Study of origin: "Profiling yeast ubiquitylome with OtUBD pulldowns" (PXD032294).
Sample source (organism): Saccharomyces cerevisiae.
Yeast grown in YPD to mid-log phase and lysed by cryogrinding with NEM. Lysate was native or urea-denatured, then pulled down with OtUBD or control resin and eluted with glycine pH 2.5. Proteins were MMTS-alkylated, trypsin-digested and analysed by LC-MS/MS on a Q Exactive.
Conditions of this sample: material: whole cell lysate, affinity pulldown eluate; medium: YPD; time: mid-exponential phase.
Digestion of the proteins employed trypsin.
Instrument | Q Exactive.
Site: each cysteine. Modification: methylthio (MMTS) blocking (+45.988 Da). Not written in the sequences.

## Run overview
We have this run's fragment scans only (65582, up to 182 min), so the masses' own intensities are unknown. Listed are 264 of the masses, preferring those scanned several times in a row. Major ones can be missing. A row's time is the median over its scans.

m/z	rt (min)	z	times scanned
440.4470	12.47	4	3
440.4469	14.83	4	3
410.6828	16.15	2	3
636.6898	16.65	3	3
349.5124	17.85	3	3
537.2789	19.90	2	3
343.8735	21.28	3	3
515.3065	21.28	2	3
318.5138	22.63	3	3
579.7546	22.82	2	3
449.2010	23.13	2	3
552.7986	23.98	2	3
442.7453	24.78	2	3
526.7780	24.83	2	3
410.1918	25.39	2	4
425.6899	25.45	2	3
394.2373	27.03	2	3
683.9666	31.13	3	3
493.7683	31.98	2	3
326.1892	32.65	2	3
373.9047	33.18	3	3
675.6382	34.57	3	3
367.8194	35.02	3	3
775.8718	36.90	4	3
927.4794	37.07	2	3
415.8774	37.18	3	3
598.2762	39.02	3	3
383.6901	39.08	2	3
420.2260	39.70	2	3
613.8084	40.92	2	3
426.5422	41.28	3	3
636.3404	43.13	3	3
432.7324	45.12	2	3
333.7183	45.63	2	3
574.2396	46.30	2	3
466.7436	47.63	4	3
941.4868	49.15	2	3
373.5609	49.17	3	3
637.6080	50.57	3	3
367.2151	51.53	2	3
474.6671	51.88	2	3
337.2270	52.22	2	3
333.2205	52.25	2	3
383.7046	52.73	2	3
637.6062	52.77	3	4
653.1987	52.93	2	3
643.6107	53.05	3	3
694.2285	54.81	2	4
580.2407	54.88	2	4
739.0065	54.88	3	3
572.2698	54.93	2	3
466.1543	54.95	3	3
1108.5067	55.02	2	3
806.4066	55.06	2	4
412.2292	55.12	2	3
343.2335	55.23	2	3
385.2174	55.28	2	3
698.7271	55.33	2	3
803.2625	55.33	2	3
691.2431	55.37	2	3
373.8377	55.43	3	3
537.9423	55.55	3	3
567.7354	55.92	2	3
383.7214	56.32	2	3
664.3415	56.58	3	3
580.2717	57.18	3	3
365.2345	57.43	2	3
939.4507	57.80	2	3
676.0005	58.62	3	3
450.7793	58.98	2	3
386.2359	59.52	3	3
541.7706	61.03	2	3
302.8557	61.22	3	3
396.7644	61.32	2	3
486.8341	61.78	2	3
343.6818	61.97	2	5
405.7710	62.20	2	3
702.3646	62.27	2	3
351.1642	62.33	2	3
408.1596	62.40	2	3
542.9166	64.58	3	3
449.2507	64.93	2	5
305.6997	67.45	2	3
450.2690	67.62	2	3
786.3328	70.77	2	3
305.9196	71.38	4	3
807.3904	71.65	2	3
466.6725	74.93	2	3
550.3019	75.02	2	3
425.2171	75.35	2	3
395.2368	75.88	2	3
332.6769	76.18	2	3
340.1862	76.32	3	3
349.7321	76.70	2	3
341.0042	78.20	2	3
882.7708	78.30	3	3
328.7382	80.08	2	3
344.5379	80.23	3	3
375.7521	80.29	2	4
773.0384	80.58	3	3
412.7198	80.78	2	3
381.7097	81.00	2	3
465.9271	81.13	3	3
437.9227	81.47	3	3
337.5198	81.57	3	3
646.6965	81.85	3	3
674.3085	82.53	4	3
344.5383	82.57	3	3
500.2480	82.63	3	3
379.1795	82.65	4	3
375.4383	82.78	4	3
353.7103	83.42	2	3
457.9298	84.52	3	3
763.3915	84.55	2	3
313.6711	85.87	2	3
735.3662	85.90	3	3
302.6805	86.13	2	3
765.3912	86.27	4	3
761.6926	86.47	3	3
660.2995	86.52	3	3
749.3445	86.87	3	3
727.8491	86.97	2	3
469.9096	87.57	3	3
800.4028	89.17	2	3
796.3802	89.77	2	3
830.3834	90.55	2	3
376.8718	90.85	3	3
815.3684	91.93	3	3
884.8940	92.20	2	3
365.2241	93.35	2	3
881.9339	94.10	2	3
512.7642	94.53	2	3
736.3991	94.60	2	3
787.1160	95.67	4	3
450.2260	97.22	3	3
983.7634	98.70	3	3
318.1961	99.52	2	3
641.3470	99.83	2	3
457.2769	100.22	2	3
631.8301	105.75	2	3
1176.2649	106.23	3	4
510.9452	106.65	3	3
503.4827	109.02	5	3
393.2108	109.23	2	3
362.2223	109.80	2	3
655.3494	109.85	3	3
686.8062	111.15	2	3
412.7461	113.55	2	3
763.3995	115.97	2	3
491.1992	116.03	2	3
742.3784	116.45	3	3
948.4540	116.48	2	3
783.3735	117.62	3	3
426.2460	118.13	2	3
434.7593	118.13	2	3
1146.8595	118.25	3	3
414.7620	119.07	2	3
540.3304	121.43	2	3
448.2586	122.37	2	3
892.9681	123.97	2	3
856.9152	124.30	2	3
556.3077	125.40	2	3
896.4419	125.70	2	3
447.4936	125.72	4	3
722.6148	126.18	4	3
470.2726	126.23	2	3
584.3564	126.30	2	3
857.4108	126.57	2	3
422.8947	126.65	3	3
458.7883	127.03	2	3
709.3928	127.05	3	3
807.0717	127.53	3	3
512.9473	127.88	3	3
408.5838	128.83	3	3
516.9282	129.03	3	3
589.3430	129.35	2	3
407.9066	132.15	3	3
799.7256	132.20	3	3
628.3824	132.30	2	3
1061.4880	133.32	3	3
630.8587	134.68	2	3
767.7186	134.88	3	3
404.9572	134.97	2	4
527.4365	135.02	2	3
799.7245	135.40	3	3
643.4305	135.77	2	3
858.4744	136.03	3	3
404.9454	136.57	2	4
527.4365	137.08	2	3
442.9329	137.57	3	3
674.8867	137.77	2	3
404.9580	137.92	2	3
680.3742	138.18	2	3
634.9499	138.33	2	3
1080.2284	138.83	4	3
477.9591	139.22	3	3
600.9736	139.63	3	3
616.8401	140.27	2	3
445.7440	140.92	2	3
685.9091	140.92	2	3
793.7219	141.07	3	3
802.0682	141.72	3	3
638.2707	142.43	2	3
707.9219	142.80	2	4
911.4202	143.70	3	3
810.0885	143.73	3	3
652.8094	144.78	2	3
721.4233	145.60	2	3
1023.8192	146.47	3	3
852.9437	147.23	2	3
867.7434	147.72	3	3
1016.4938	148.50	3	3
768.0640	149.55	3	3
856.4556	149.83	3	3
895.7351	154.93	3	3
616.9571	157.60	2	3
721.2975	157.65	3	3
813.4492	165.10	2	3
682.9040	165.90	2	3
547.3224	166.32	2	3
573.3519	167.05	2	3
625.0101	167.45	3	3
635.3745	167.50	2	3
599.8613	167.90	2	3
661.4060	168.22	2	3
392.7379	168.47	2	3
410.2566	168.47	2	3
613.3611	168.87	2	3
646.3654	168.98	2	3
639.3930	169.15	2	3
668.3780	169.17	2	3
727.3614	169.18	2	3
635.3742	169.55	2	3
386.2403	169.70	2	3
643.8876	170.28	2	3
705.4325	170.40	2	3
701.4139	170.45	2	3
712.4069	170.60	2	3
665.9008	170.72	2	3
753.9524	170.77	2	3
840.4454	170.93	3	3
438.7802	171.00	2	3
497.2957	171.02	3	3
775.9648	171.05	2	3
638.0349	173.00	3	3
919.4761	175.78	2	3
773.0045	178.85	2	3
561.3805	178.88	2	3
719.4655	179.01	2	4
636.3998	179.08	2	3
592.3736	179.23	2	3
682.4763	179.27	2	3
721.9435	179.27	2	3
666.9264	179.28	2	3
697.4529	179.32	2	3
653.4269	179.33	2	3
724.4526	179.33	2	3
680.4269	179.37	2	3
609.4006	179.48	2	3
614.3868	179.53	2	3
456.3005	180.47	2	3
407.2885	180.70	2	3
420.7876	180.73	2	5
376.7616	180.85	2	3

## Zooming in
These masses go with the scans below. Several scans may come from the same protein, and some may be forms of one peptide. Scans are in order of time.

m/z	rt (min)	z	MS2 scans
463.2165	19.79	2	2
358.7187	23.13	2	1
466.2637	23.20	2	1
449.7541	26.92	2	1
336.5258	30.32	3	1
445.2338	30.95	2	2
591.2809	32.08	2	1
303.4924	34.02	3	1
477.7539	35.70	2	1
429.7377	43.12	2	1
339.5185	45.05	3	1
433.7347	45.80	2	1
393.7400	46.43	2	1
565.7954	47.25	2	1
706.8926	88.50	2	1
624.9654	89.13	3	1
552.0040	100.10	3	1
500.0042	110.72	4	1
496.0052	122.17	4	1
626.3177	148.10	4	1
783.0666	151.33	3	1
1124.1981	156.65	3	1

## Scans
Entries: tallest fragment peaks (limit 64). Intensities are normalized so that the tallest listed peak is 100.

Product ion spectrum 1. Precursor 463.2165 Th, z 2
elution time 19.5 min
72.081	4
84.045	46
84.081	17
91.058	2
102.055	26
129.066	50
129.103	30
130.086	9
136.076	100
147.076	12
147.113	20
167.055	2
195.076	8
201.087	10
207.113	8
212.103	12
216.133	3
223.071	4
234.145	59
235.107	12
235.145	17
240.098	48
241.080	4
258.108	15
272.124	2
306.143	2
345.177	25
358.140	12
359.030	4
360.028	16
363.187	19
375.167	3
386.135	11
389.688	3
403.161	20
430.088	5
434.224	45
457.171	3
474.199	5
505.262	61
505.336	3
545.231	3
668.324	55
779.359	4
Match: EQYAAESK (firm)
From: Large ribosomal subunit protein uL18 (RPL5, P26321)
Matched peaks: E-H2O immonium = 84.045, K-NH3 immonium = 84.081, a1 = 102.055, y1-H2O = 129.103, y1-NH3 = 130.086, Y immonium = 136.076, y1 = 147.113, AE internal = 201.087, YA-CO internal = 207.113, y2-H2O = 216.133, y2 = 234.145, YA internal = 235.107, b2-H2O = 240.098, b2-NH3 = 241.080, b2 = 258.108, AAE internal = 272.124, YAA internal = 306.143, y3-H2O = 345.177, y3 = 363.187, y7-H2O^2 = 389.688, b3-H2O = 403.161, y4 = 434.224, b4-H2O = 474.199, y5 = 505.262, b5-H2O = 545.231, y6 = 668.324, y7-NH3 = 779.359

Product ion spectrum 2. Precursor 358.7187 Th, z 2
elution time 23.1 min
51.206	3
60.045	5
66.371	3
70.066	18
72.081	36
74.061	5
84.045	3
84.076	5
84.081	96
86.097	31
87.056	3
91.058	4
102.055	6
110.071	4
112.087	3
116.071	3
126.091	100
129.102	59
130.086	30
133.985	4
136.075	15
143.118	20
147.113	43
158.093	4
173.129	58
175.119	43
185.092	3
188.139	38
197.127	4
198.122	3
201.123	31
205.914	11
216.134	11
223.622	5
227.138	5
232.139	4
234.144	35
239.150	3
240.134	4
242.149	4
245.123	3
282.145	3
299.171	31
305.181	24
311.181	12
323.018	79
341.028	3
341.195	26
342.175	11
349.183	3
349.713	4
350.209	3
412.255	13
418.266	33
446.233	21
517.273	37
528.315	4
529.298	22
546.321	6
Match: NALIASK (good)
From: Peroxisomal targeting signal receptor 9 (PEX9, Q04364)
Matched peaks: S immonium = 60.045, K-NH3 immonium = 84.081, L/I immonium = 86.097, a1 = 87.056, y1-H2O = 129.102, y1-NH3 = 130.086, y1 = 147.113, a2 = 158.093, y4-NH3^2 = 201.123, y2-H2O = 216.134, y2 = 234.144, b3-NH3 = 282.145, b3 = 299.171, y3 = 305.181, p-H2O^2 = 349.713, b4 = 412.255, y4 = 418.266

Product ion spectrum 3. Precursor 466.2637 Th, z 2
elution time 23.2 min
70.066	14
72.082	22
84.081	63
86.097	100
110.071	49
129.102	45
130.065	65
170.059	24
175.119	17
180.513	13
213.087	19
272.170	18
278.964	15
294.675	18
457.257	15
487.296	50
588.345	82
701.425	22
Match: ETLTSKPR (firm)
From: Serine/threonine-protein kinase PTK2/STK2 (PTK2, P47116)
Matched peaks: P immonium = 70.066, K-NH3 immonium = 84.081, L/I immonium = 86.097, y1 = 175.119, b2-H2O = 213.087, y2 = 272.170, y5^2 = 294.675, p-H2O^2 = 457.257, y4 = 487.296, y5 = 588.345, y6 = 701.425

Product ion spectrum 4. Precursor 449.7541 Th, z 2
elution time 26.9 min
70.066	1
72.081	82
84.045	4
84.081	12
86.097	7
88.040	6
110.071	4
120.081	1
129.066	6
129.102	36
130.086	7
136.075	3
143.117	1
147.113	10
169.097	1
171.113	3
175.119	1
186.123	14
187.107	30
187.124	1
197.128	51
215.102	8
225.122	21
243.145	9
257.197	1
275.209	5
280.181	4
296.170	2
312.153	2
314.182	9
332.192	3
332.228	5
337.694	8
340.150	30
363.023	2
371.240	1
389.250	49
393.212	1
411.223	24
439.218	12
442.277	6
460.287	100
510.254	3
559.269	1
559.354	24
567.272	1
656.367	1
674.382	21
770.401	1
Match: no peptide assigned

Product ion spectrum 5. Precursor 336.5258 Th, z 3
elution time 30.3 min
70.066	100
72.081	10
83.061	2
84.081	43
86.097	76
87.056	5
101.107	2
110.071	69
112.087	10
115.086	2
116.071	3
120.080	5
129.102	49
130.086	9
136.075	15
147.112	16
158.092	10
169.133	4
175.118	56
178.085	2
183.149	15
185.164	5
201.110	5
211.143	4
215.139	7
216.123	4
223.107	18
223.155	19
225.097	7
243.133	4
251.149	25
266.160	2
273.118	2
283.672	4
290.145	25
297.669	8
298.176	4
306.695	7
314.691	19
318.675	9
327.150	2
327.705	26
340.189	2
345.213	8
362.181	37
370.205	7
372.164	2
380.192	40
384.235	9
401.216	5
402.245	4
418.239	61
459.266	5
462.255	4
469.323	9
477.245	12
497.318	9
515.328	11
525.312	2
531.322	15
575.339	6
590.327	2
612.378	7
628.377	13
Match: HIEPLKDR (firm)
From: Hsp70 nucleotide exchange factor FES1 (FES1, P38260)
Matched peaks: P immonium = 70.066, K-NH3 immonium = 84.081, L/I immonium = 86.097, K immonium = 101.107, H immonium = 110.071, R-NH3 immonium = 112.087, y1-NH3 = 158.092, y1 = 175.118, PL-CO internal = 183.149, y3-NH3^2 = 201.110, PL internal = 211.143, IE-CO internal = 215.139, a2 = 223.155, IE internal = 243.133, b2 = 251.149, y2-NH3 = 273.118, y2 = 290.145, y5^2 = 314.691, b3-H2O = 362.181, y6-H2O^2 = 370.205, b3 = 380.192, y3-NH3 = 401.216, y3 = 418.239, b4 = 477.245, y4 = 531.322, b5 = 590.327, y5 = 628.377

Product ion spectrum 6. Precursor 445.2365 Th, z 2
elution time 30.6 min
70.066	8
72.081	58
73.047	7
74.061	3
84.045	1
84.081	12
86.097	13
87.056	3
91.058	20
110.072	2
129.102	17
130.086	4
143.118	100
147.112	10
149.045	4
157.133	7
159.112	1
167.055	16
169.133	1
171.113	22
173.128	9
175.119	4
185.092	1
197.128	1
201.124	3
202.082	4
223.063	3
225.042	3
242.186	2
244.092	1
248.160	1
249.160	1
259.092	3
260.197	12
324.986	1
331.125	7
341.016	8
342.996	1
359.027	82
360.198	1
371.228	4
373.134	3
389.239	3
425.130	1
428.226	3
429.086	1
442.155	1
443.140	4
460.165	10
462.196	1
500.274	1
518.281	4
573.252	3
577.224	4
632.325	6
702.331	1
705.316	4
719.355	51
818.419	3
Match: AVSNEELK (firm)
From: Alanine--tRNA ligase, mitochondrial (ALA1, P40825)
Matched peaks: V immonium = 72.081, E-H2O immonium = 84.045, K-NH3 immonium = 84.081, L/I immonium = 86.097, N immonium = 87.056, y1-H2O = 129.102, y1-NH3 = 130.086, a2 = 143.118, y1 = 147.112, b2 = 171.113, SN internal = 202.082, y2-H2O = 242.186, NE internal = 244.092, EE internal = 259.092, y2 = 260.197, SNE internal = 331.125, y3-H2O = 371.228, NEE internal = 373.134, y3 = 389.239, SNEE internal = 460.165, y4-H2O = 500.274, y4 = 518.281, y5 = 632.325, y6-NH3 = 702.331, y6 = 719.355, y7 = 818.419

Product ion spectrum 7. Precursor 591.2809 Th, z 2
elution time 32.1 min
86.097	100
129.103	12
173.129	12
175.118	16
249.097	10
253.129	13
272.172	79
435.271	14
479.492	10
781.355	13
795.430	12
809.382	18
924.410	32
Match: YNKNSSSEPR (fair)
From: Y' element ATP-dependent helicase YML133C (YML133C, Q03099), if the peptide is right
Matched peaks: y1 = 175.118, y2 = 272.172, b7 = 781.355

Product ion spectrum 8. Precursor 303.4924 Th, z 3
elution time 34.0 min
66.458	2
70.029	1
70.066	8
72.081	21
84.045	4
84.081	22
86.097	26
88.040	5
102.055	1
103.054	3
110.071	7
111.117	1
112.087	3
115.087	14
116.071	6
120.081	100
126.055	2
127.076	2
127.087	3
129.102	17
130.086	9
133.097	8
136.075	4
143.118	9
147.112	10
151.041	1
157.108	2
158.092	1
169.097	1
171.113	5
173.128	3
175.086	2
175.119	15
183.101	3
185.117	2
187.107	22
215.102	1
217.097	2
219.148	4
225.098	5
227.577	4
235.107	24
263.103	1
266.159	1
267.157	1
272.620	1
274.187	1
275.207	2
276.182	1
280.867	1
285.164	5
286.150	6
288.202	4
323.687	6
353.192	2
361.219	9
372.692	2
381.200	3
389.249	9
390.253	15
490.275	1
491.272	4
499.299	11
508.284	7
Match: FDFSHKK (good)
From: Alanine--tRNA ligase, mitochondrial (ALA1, P40825)
Matched peaks: K-NH3 immonium = 84.081, D immonium = 88.040, H immonium = 110.071, F immonium = 120.081, y1-H2O = 129.102, y1-NH3 = 130.086, y1 = 147.112, a2 = 235.107, b2 = 263.103, y2 = 275.207, y5^2 = 323.687, SHK internal = 353.192, y6^2 = 381.200, y4 = 499.299

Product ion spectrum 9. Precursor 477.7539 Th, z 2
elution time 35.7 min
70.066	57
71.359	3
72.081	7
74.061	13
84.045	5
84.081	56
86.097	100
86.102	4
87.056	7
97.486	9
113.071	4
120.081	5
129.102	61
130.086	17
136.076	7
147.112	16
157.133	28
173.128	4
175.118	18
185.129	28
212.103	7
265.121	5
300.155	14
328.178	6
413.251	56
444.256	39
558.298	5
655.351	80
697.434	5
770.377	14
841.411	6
Match: LADPNPATR (firm)
From: Serine/threonine-protein kinase PTK2/STK2 (PTK2, P47116)
Matched peaks: P immonium = 70.066, T immonium = 74.061, L/I immonium = 86.097, N immonium = 87.056, a2 = 157.133, y1 = 175.118, b2 = 185.129, PN internal = 212.103, b3 = 300.155, y6^2 = 328.178, y4 = 444.256, y5 = 558.298, y6 = 655.351, y7 = 770.377, y8 = 841.411

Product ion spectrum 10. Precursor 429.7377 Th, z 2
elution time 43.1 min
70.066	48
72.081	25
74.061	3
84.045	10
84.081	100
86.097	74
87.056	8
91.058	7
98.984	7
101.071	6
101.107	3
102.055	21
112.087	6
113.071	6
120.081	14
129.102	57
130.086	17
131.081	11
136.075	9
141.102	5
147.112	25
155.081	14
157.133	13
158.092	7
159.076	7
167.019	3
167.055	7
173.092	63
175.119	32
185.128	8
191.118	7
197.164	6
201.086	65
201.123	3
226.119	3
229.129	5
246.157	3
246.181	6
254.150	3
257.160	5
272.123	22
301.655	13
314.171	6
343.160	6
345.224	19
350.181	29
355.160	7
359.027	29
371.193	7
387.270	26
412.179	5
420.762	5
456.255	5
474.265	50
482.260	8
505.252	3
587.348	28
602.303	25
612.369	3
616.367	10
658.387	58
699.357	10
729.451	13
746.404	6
Match: AEAIEVAR (firm)
From: 2-(3-amino-3-carboxypropyl)histidine synthase subunit 1 (DPH1, P40487)
Matched peaks: V immonium = 72.081, E-H2O immonium = 84.045, L/I immonium = 86.097, E immonium = 102.055, R-NH3 immonium = 112.087, AI-CO internal = 157.133, y1-NH3 = 158.092, a2 = 173.092, y1 = 175.119, AI internal = 185.128, b2 = 201.086, y2-NH3 = 229.129, y2 = 246.157, b3 = 272.123, EAI internal = 314.171, y3 = 345.224, y4-H2O = 456.255, y4 = 474.265, y5 = 587.348, y6 = 658.387

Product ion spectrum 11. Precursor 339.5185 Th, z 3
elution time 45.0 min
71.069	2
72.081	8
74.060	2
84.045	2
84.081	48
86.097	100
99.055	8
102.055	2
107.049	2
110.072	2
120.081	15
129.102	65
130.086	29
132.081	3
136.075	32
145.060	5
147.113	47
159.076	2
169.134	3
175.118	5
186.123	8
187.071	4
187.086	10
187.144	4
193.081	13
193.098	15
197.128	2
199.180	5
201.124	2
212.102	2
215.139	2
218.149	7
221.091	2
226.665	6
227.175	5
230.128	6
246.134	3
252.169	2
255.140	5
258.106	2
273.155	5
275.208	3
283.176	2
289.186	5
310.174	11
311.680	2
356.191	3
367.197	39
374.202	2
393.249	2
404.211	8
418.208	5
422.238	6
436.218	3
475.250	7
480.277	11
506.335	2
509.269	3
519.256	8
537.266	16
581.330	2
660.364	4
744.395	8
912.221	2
Match: SGKYTLGYK (firm)
From: Large ribosomal subunit protein eL30 (RPL30, P14120)
Matched peaks: y1^2 = 74.060, K-NH3 immonium = 84.081, L/I immonium = 86.097, y1-H2O = 129.102, y1-NH3 = 130.086, Y immonium = 136.075, b2 = 145.060, y1 = 147.113, GK internal = 186.123, TL-CO internal = 187.144, GY-CO internal = 193.098, TL-H2O internal = 197.128, TL internal = 215.139, GY internal = 221.091, b3 = 273.155, y2 = 310.174, y3 = 367.197, b4-H2O = 418.208, b4 = 436.218, y4 = 480.277, a5 = 509.269, b5-H2O = 519.256, b5 = 537.266, y5 = 581.330, y6 = 744.395

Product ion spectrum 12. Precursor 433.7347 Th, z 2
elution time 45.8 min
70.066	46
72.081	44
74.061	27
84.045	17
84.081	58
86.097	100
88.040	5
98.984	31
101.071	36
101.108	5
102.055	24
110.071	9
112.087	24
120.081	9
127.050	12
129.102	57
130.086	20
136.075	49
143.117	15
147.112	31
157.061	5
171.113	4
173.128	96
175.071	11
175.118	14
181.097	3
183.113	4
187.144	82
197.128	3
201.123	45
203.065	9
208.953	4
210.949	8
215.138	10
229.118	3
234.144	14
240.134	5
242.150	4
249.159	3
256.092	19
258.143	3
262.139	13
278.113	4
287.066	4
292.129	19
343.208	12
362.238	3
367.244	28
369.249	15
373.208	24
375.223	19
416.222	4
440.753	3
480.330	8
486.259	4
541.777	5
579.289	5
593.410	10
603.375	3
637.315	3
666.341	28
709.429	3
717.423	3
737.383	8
Match: TVYQIDK (good)
From: ATP-dependent RNA helicase HAS1 (HAS1, Q03532)
Matched peaks: V immonium = 72.081, a1 = 74.061, Q-NH3 immonium = 84.045, K-NH3 immonium = 84.081, L/I immonium = 86.097, D immonium = 88.040, Q immonium = 101.071, K immonium = 101.108, y1-H2O = 129.102, y1-NH3 = 130.086, Y immonium = 136.075, y1 = 147.112, a2 = 173.128, b2-H2O = 183.113, b2 = 201.123, ID internal = 229.118, QI internal = 242.150, y2 = 262.139, YQ internal = 292.129, y3 = 375.223, y4-NH3 = 486.259, y5 = 666.341

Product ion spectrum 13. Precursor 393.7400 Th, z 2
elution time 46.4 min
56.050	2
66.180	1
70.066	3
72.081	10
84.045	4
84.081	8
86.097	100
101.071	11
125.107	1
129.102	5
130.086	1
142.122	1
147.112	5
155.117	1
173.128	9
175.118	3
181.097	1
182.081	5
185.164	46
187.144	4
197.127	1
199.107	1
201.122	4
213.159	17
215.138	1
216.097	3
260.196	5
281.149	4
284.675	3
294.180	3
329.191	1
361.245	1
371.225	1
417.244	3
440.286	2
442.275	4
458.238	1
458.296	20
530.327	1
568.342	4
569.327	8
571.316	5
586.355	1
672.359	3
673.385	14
Match: LSQPTLK (firm)
From: ATP-dependent RNA helicase HAS1 (HAS1, Q03532)
Matched peaks: P immonium = 70.066, Q-NH3 immonium = 84.045, K-NH3 immonium = 84.081, L/I immonium = 86.097, Q immonium = 101.071, y1-H2O = 129.102, y1-NH3 = 130.086, y1 = 147.112, a2 = 173.128, PT-H2O internal = 181.097, TL-CO internal = 187.144, TL-H2O internal = 197.127, PT internal = 199.107, b2 = 201.122, TL internal = 215.138, SQ internal = 216.097, y2 = 260.196, y5-H2O^2 = 284.675, y3 = 361.245, y4-H2O = 440.286, y4 = 458.296, y5-H2O = 568.342, y5-NH3 = 569.327, y5 = 586.355, y6 = 673.385

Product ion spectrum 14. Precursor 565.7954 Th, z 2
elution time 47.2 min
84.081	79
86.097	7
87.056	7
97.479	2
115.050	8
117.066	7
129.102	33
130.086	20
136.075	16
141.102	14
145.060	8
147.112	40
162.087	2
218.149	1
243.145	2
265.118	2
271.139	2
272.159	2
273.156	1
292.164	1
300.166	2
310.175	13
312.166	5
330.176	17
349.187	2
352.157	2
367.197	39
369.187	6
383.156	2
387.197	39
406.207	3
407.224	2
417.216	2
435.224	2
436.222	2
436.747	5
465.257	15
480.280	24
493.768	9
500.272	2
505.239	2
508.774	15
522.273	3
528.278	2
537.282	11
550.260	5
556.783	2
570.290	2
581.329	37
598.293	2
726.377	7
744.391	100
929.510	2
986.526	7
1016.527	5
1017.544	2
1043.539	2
Relative to scan 11, the neutral mass is about 114.04 Da heavier. Shared peaks include scan 11's b2, y1, y2, y3, y4, y5 and y6. Moved by the same mass: that scan's b3 to 387.197, b4 to 550.260.
Match: SGK(gg)YTLGYK (good)
From: Large ribosomal subunit protein eL30 (RPL30, P14120)
Matched peaks: K-NH3 immonium = 84.081, L/I immonium = 86.097, a2 = 117.066, y1-H2O = 129.102, y1-NH3 = 130.086, Y immonium = 136.075, b2 = 145.060, y1 = 147.112, YT internal = 265.118, TLG internal = 272.159, y2-H2O = 292.164, GK(gg) internal = 300.166, y2 = 310.175, y3-H2O = 349.187, y3 = 367.197, b3-H2O = 369.187, b3 = 387.197, K(gg)Y internal = 406.207, YTLG internal = 435.224, y4 = 480.280, y7^2 = 493.768, y8^2 = 522.273, b4 = 550.260, p-H2O^2 = 556.783, y5 = 581.329, y6-H2O = 726.377, y6 = 744.391, y7 = 986.526, y8 = 1043.539

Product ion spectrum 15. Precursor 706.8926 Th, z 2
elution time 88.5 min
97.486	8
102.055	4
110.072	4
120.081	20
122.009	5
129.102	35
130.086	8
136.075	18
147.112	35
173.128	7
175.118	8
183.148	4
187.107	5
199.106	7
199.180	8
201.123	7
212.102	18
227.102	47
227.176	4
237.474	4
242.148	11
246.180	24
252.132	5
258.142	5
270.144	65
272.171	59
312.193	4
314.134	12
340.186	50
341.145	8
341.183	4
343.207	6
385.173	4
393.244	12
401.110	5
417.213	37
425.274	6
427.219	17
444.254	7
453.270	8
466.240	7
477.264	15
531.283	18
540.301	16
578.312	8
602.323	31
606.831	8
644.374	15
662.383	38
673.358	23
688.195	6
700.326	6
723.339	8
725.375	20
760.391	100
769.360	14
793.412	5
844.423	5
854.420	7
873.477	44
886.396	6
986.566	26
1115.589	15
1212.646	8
Match: ISPELISAASTPAR (firm)
From: Histone acetyltransferase RTT109 (RTT109, Q07794)
Matched peaks: E immonium = 102.055, a2 = 173.128, y1 = 175.118, b2 = 201.123, TPA-H2O internal = 252.132, TPA internal = 270.144, SPE internal = 314.134, PEL internal = 340.186, y3 = 343.207, b4 = 427.219, y4 = 444.254, PELI internal = 453.270, y5 = 531.283, b5 = 540.301, y6 = 602.323, y12^2 = 606.831, y7 = 673.358, y8 = 760.391, y9 = 873.477, y10 = 986.566, y12 = 1212.646

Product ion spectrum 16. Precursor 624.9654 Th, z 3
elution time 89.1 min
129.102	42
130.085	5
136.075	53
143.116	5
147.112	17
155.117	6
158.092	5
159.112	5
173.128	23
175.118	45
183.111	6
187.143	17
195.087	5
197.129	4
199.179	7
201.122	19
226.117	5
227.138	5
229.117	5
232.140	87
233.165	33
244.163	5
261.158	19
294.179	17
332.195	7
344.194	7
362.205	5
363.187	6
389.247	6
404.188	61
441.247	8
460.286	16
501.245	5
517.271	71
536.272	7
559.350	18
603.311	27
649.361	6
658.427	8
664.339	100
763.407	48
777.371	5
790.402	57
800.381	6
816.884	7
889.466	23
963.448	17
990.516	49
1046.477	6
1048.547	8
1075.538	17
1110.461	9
Match: LDKEQYDAM(ox)VFIGDGR (firm)
From: 2-(3-amino-3-carboxypropyl)histidine synthase subunit 1 (DPH1, P40487)
Matched peaks: Y immonium = 136.075, y1-NH3 = 158.092, y1 = 175.118, a2 = 201.122, b2 = 229.117, y2 = 232.140, FI-CO internal = 233.165, FI internal = 261.158, y4 = 404.188, y5 = 517.271, y6 = 664.339, y7 = 763.407, b6 = 777.371, b8 = 963.448, b9-CH4SO = 1046.477

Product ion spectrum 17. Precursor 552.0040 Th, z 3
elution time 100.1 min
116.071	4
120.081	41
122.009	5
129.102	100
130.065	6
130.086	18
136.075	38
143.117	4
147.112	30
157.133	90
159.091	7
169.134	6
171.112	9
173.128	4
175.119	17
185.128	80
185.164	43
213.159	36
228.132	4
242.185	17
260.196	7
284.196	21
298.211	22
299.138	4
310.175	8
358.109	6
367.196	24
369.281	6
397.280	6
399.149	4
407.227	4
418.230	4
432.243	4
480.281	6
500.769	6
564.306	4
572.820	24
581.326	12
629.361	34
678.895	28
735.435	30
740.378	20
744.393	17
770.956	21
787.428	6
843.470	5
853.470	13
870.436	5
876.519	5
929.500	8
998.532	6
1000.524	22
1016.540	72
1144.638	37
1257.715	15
Compared with scan 11, the neutral mass is about 637.46 Da heavier. The peaks in common include that scan's y1, y2, y3, y4, y5 and y6.
Match: LALVIKSGKYTLGYK (firm)
From: Large ribosomal subunit protein eL30 (RPL30, P14120)
Matched peaks: y1-H2O = 129.102, y1-NH3 = 130.086, Y immonium = 136.075, LG-CO internal = 143.117, y1 = 147.112, a2 = 157.133, LG internal = 171.112, b2 = 185.128, LV-CO internal = 185.164, LV internal = 213.159, IK internal = 242.185, ALV internal = 284.196, b3 = 298.211, y2 = 310.175, y3 = 367.196, b4 = 397.280, y4 = 480.281, y5-NH3 = 564.306, y10^2 = 572.820, y5 = 581.326, y11^2 = 629.361, y12^2 = 678.895, y13^2 = 735.435, y6 = 744.393, y14^2 = 770.956, y8 = 929.500, y9-H2O = 998.532, y9 = 1016.540, y10 = 1144.638, y11 = 1257.715

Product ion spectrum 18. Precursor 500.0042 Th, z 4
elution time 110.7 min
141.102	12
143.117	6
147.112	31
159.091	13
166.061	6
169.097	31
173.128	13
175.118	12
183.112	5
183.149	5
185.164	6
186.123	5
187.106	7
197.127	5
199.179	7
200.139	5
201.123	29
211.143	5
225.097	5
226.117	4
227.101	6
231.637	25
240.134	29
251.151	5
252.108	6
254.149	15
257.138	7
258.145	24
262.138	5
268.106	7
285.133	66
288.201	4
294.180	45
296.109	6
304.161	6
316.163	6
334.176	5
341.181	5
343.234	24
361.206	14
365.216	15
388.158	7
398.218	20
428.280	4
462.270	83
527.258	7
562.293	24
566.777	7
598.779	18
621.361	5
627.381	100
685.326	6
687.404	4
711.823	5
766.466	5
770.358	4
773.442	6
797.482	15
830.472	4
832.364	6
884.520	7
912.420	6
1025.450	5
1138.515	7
Match: FHLESAM(ox)IHNPEIPAFK (firm)
From: 2-(3-amino-3-carboxypropyl)histidine synthase subunit 1 (DPH1, P40487)
Matched peaks: y1 = 147.112, y3^2 = 183.112, y4^2 = 231.637, a2 = 257.138, b2 = 285.133, y2 = 294.180, PAF internal = 316.163, y3 = 365.216, b3 = 398.218, y4 = 462.270, b4 = 527.258, b10^2 = 598.779, b6 = 685.326, b12^2 = 711.823, b7 = 832.364
Probable second peptide in the scan: LSGIPIELR, charge 2, m/z 499.31; its peaks: y1 = 175.118, b2 = 201.123, b3 = 258.145, y2 = 288.201, y5 = 627.381, y7 = 797.482, y8 = 884.520

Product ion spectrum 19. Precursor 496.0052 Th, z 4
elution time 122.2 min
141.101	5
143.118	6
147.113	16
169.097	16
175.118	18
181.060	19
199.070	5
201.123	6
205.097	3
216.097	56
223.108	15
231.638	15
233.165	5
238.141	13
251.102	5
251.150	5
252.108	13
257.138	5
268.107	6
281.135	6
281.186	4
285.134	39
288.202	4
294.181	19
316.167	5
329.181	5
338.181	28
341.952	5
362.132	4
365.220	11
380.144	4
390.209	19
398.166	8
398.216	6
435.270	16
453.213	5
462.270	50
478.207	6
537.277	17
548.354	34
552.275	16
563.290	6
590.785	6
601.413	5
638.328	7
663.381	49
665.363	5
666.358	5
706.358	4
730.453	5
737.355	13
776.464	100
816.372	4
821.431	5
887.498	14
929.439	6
Compared with scan 18, this peptide measures about 16.00 Da lighter. The peaks in common include scan 18's b2, b3, y1, y2, y3, y4 and y4^2. Shifted by that mass, divided by the ion's charge: that scan's b7 to 816.372, b10^2 to 590.785.
Match: FHLESAMIHNPEIPAFK (firm)
From: 2-(3-amino-3-carboxypropyl)histidine synthase subunit 1 (DPH1, P40487)
Matched peaks: y1 = 147.113, y4^2 = 231.638, a2 = 257.138, b2 = 285.134, y2 = 294.181, AMI internal = 316.167, y3 = 365.220, b3 = 398.216, y4 = 462.270, HNPE internal = 478.207, b15^3 = 563.290, b10^2 = 590.785, b7 = 816.372, b8 = 929.439

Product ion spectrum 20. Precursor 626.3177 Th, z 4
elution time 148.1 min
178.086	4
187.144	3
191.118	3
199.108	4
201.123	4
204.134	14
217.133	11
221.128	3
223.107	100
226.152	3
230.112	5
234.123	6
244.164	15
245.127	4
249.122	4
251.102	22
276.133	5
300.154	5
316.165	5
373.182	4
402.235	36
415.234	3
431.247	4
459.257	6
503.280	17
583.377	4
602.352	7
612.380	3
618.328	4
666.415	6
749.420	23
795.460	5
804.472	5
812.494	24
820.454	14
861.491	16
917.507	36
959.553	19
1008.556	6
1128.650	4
Match: no reliable match

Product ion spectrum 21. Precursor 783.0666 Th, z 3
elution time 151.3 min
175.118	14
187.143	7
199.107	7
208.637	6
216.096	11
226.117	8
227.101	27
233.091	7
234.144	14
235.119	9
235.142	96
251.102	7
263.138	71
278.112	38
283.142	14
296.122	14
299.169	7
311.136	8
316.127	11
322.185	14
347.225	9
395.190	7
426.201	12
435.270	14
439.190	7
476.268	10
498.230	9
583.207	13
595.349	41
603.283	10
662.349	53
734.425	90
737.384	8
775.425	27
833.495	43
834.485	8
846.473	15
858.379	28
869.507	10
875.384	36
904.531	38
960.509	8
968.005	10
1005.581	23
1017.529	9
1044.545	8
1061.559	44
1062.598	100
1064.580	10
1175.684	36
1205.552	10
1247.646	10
Match: VYYFQGGNNELGTAVGK(gg)LFR (good)
From: Large ribosomal subunit protein eL30 (RPL30, P14120)
Matched peaks: y1 = 175.118, a2 = 235.142, b2 = 263.138, YF-CO internal = 283.142, YF internal = 311.136, y2 = 322.185, b3 = 426.201, y3 = 435.270, y5 = 734.425, y6 = 833.495, y7 = 904.531, y8 = 1005.581, y9 = 1062.598, y10 = 1175.684

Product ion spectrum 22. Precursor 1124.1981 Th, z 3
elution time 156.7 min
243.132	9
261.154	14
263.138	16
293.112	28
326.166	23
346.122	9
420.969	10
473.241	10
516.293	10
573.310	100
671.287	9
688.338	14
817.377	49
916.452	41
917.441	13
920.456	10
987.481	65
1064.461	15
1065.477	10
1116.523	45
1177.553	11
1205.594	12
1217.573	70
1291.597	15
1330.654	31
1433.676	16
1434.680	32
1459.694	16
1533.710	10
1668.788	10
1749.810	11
Match: LGLDETYKGVEEVEGEYELTEAVEDGPRPF (good)
From: Large ribosomal subunit protein uL18 (RPL5, P26321)
Matched peaks: EL internal = 243.132, y2 = 263.138, EY internal = 293.112, DET internal = 346.122, y4 = 516.293, y5 = 573.310, y6 = 688.338, y7 = 817.377, y8 = 916.452, y9 = 987.481, y10 = 1116.523, b11 = 1205.594, y11 = 1217.573, y12 = 1330.654, y13 = 1459.694

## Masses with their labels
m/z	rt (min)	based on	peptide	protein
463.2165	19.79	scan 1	EQYAAESK	RPL5
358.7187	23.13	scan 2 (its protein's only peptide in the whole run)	NALIASK	PEX9 (rests on one peptide)
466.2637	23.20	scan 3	ETLTSKPR	PTK2
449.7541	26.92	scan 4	unlabelled	-
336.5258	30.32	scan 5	HIEPLKDR	FES1
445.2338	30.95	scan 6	AVSNEELK	ALA1
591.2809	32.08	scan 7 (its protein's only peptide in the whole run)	YNKNSSSEPR (uncertain)	YML133C, if the peptide is right (rests on one peptide)
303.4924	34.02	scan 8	FDFSHKK	ALA1
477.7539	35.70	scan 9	LADPNPATR	PTK2
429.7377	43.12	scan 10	AEAIEVAR	DPH1
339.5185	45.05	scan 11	SGKYTLGYK	RPL30
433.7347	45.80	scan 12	TVYQIDK	HAS1
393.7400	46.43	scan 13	LSQPTLK	HAS1
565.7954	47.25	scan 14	SGK(gg)YTLGYK	RPL30
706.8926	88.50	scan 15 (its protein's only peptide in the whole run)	ISPELISAASTPAR	RTT109 (rests on one peptide)
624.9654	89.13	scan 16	LDKEQYDAM(ox)VFIGDGR	DPH1
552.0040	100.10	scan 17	LALVIKSGKYTLGYK	RPL30
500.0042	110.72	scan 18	FHLESAM(ox)IHNPEIPAFK	DPH1
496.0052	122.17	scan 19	FHLESAMIHNPEIPAFK	DPH1
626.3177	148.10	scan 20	unlabelled	-
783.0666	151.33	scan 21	VYYFQGGNNELGTAVGK(gg)LFR	RPL30
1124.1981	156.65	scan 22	LGLDETYKGVEEVEGEYELTEAVEDGPRPF	RPL5

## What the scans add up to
- Scans 1 and 22: 2 peptides of Large ribosomal subunit protein uL18 (RPL5, P26321). These scans cover residues 113-142 and 263-270 of its 297 residues.
- Scans 3 and 9: 2 peptides of Serine/threonine-protein kinase PTK2/STK2 (PTK2, P47116). These scans cover residues 542-550 and 615-622 of its 818 residues.
- Scans 6 and 8: 2 peptides of Alanine--tRNA ligase, mitochondrial (ALA1, P40825). These scans cover residues 657-671 of its 983 residues.
- Scans 10, 16, 18 and 19: 3 peptides of 2-(3-amino-3-carboxypropyl)histidine synthase subunit 1 (DPH1, P40487). These scans cover residues 244-276 and 299-306 of its 425 residues.
- Scans 11, 14, 17 and 21: 3 peptides of Large ribosomal subunit protein eL30 (RPL30, P14120). These scans cover residues 14-28 and 67-86 of its 105 residues.
- Scans 12 and 13: 2 peptides of ATP-dependent RNA helicase HAS1 (HAS1, Q03532). These scans cover residues 49-55 and 461-467 of its 505 residues.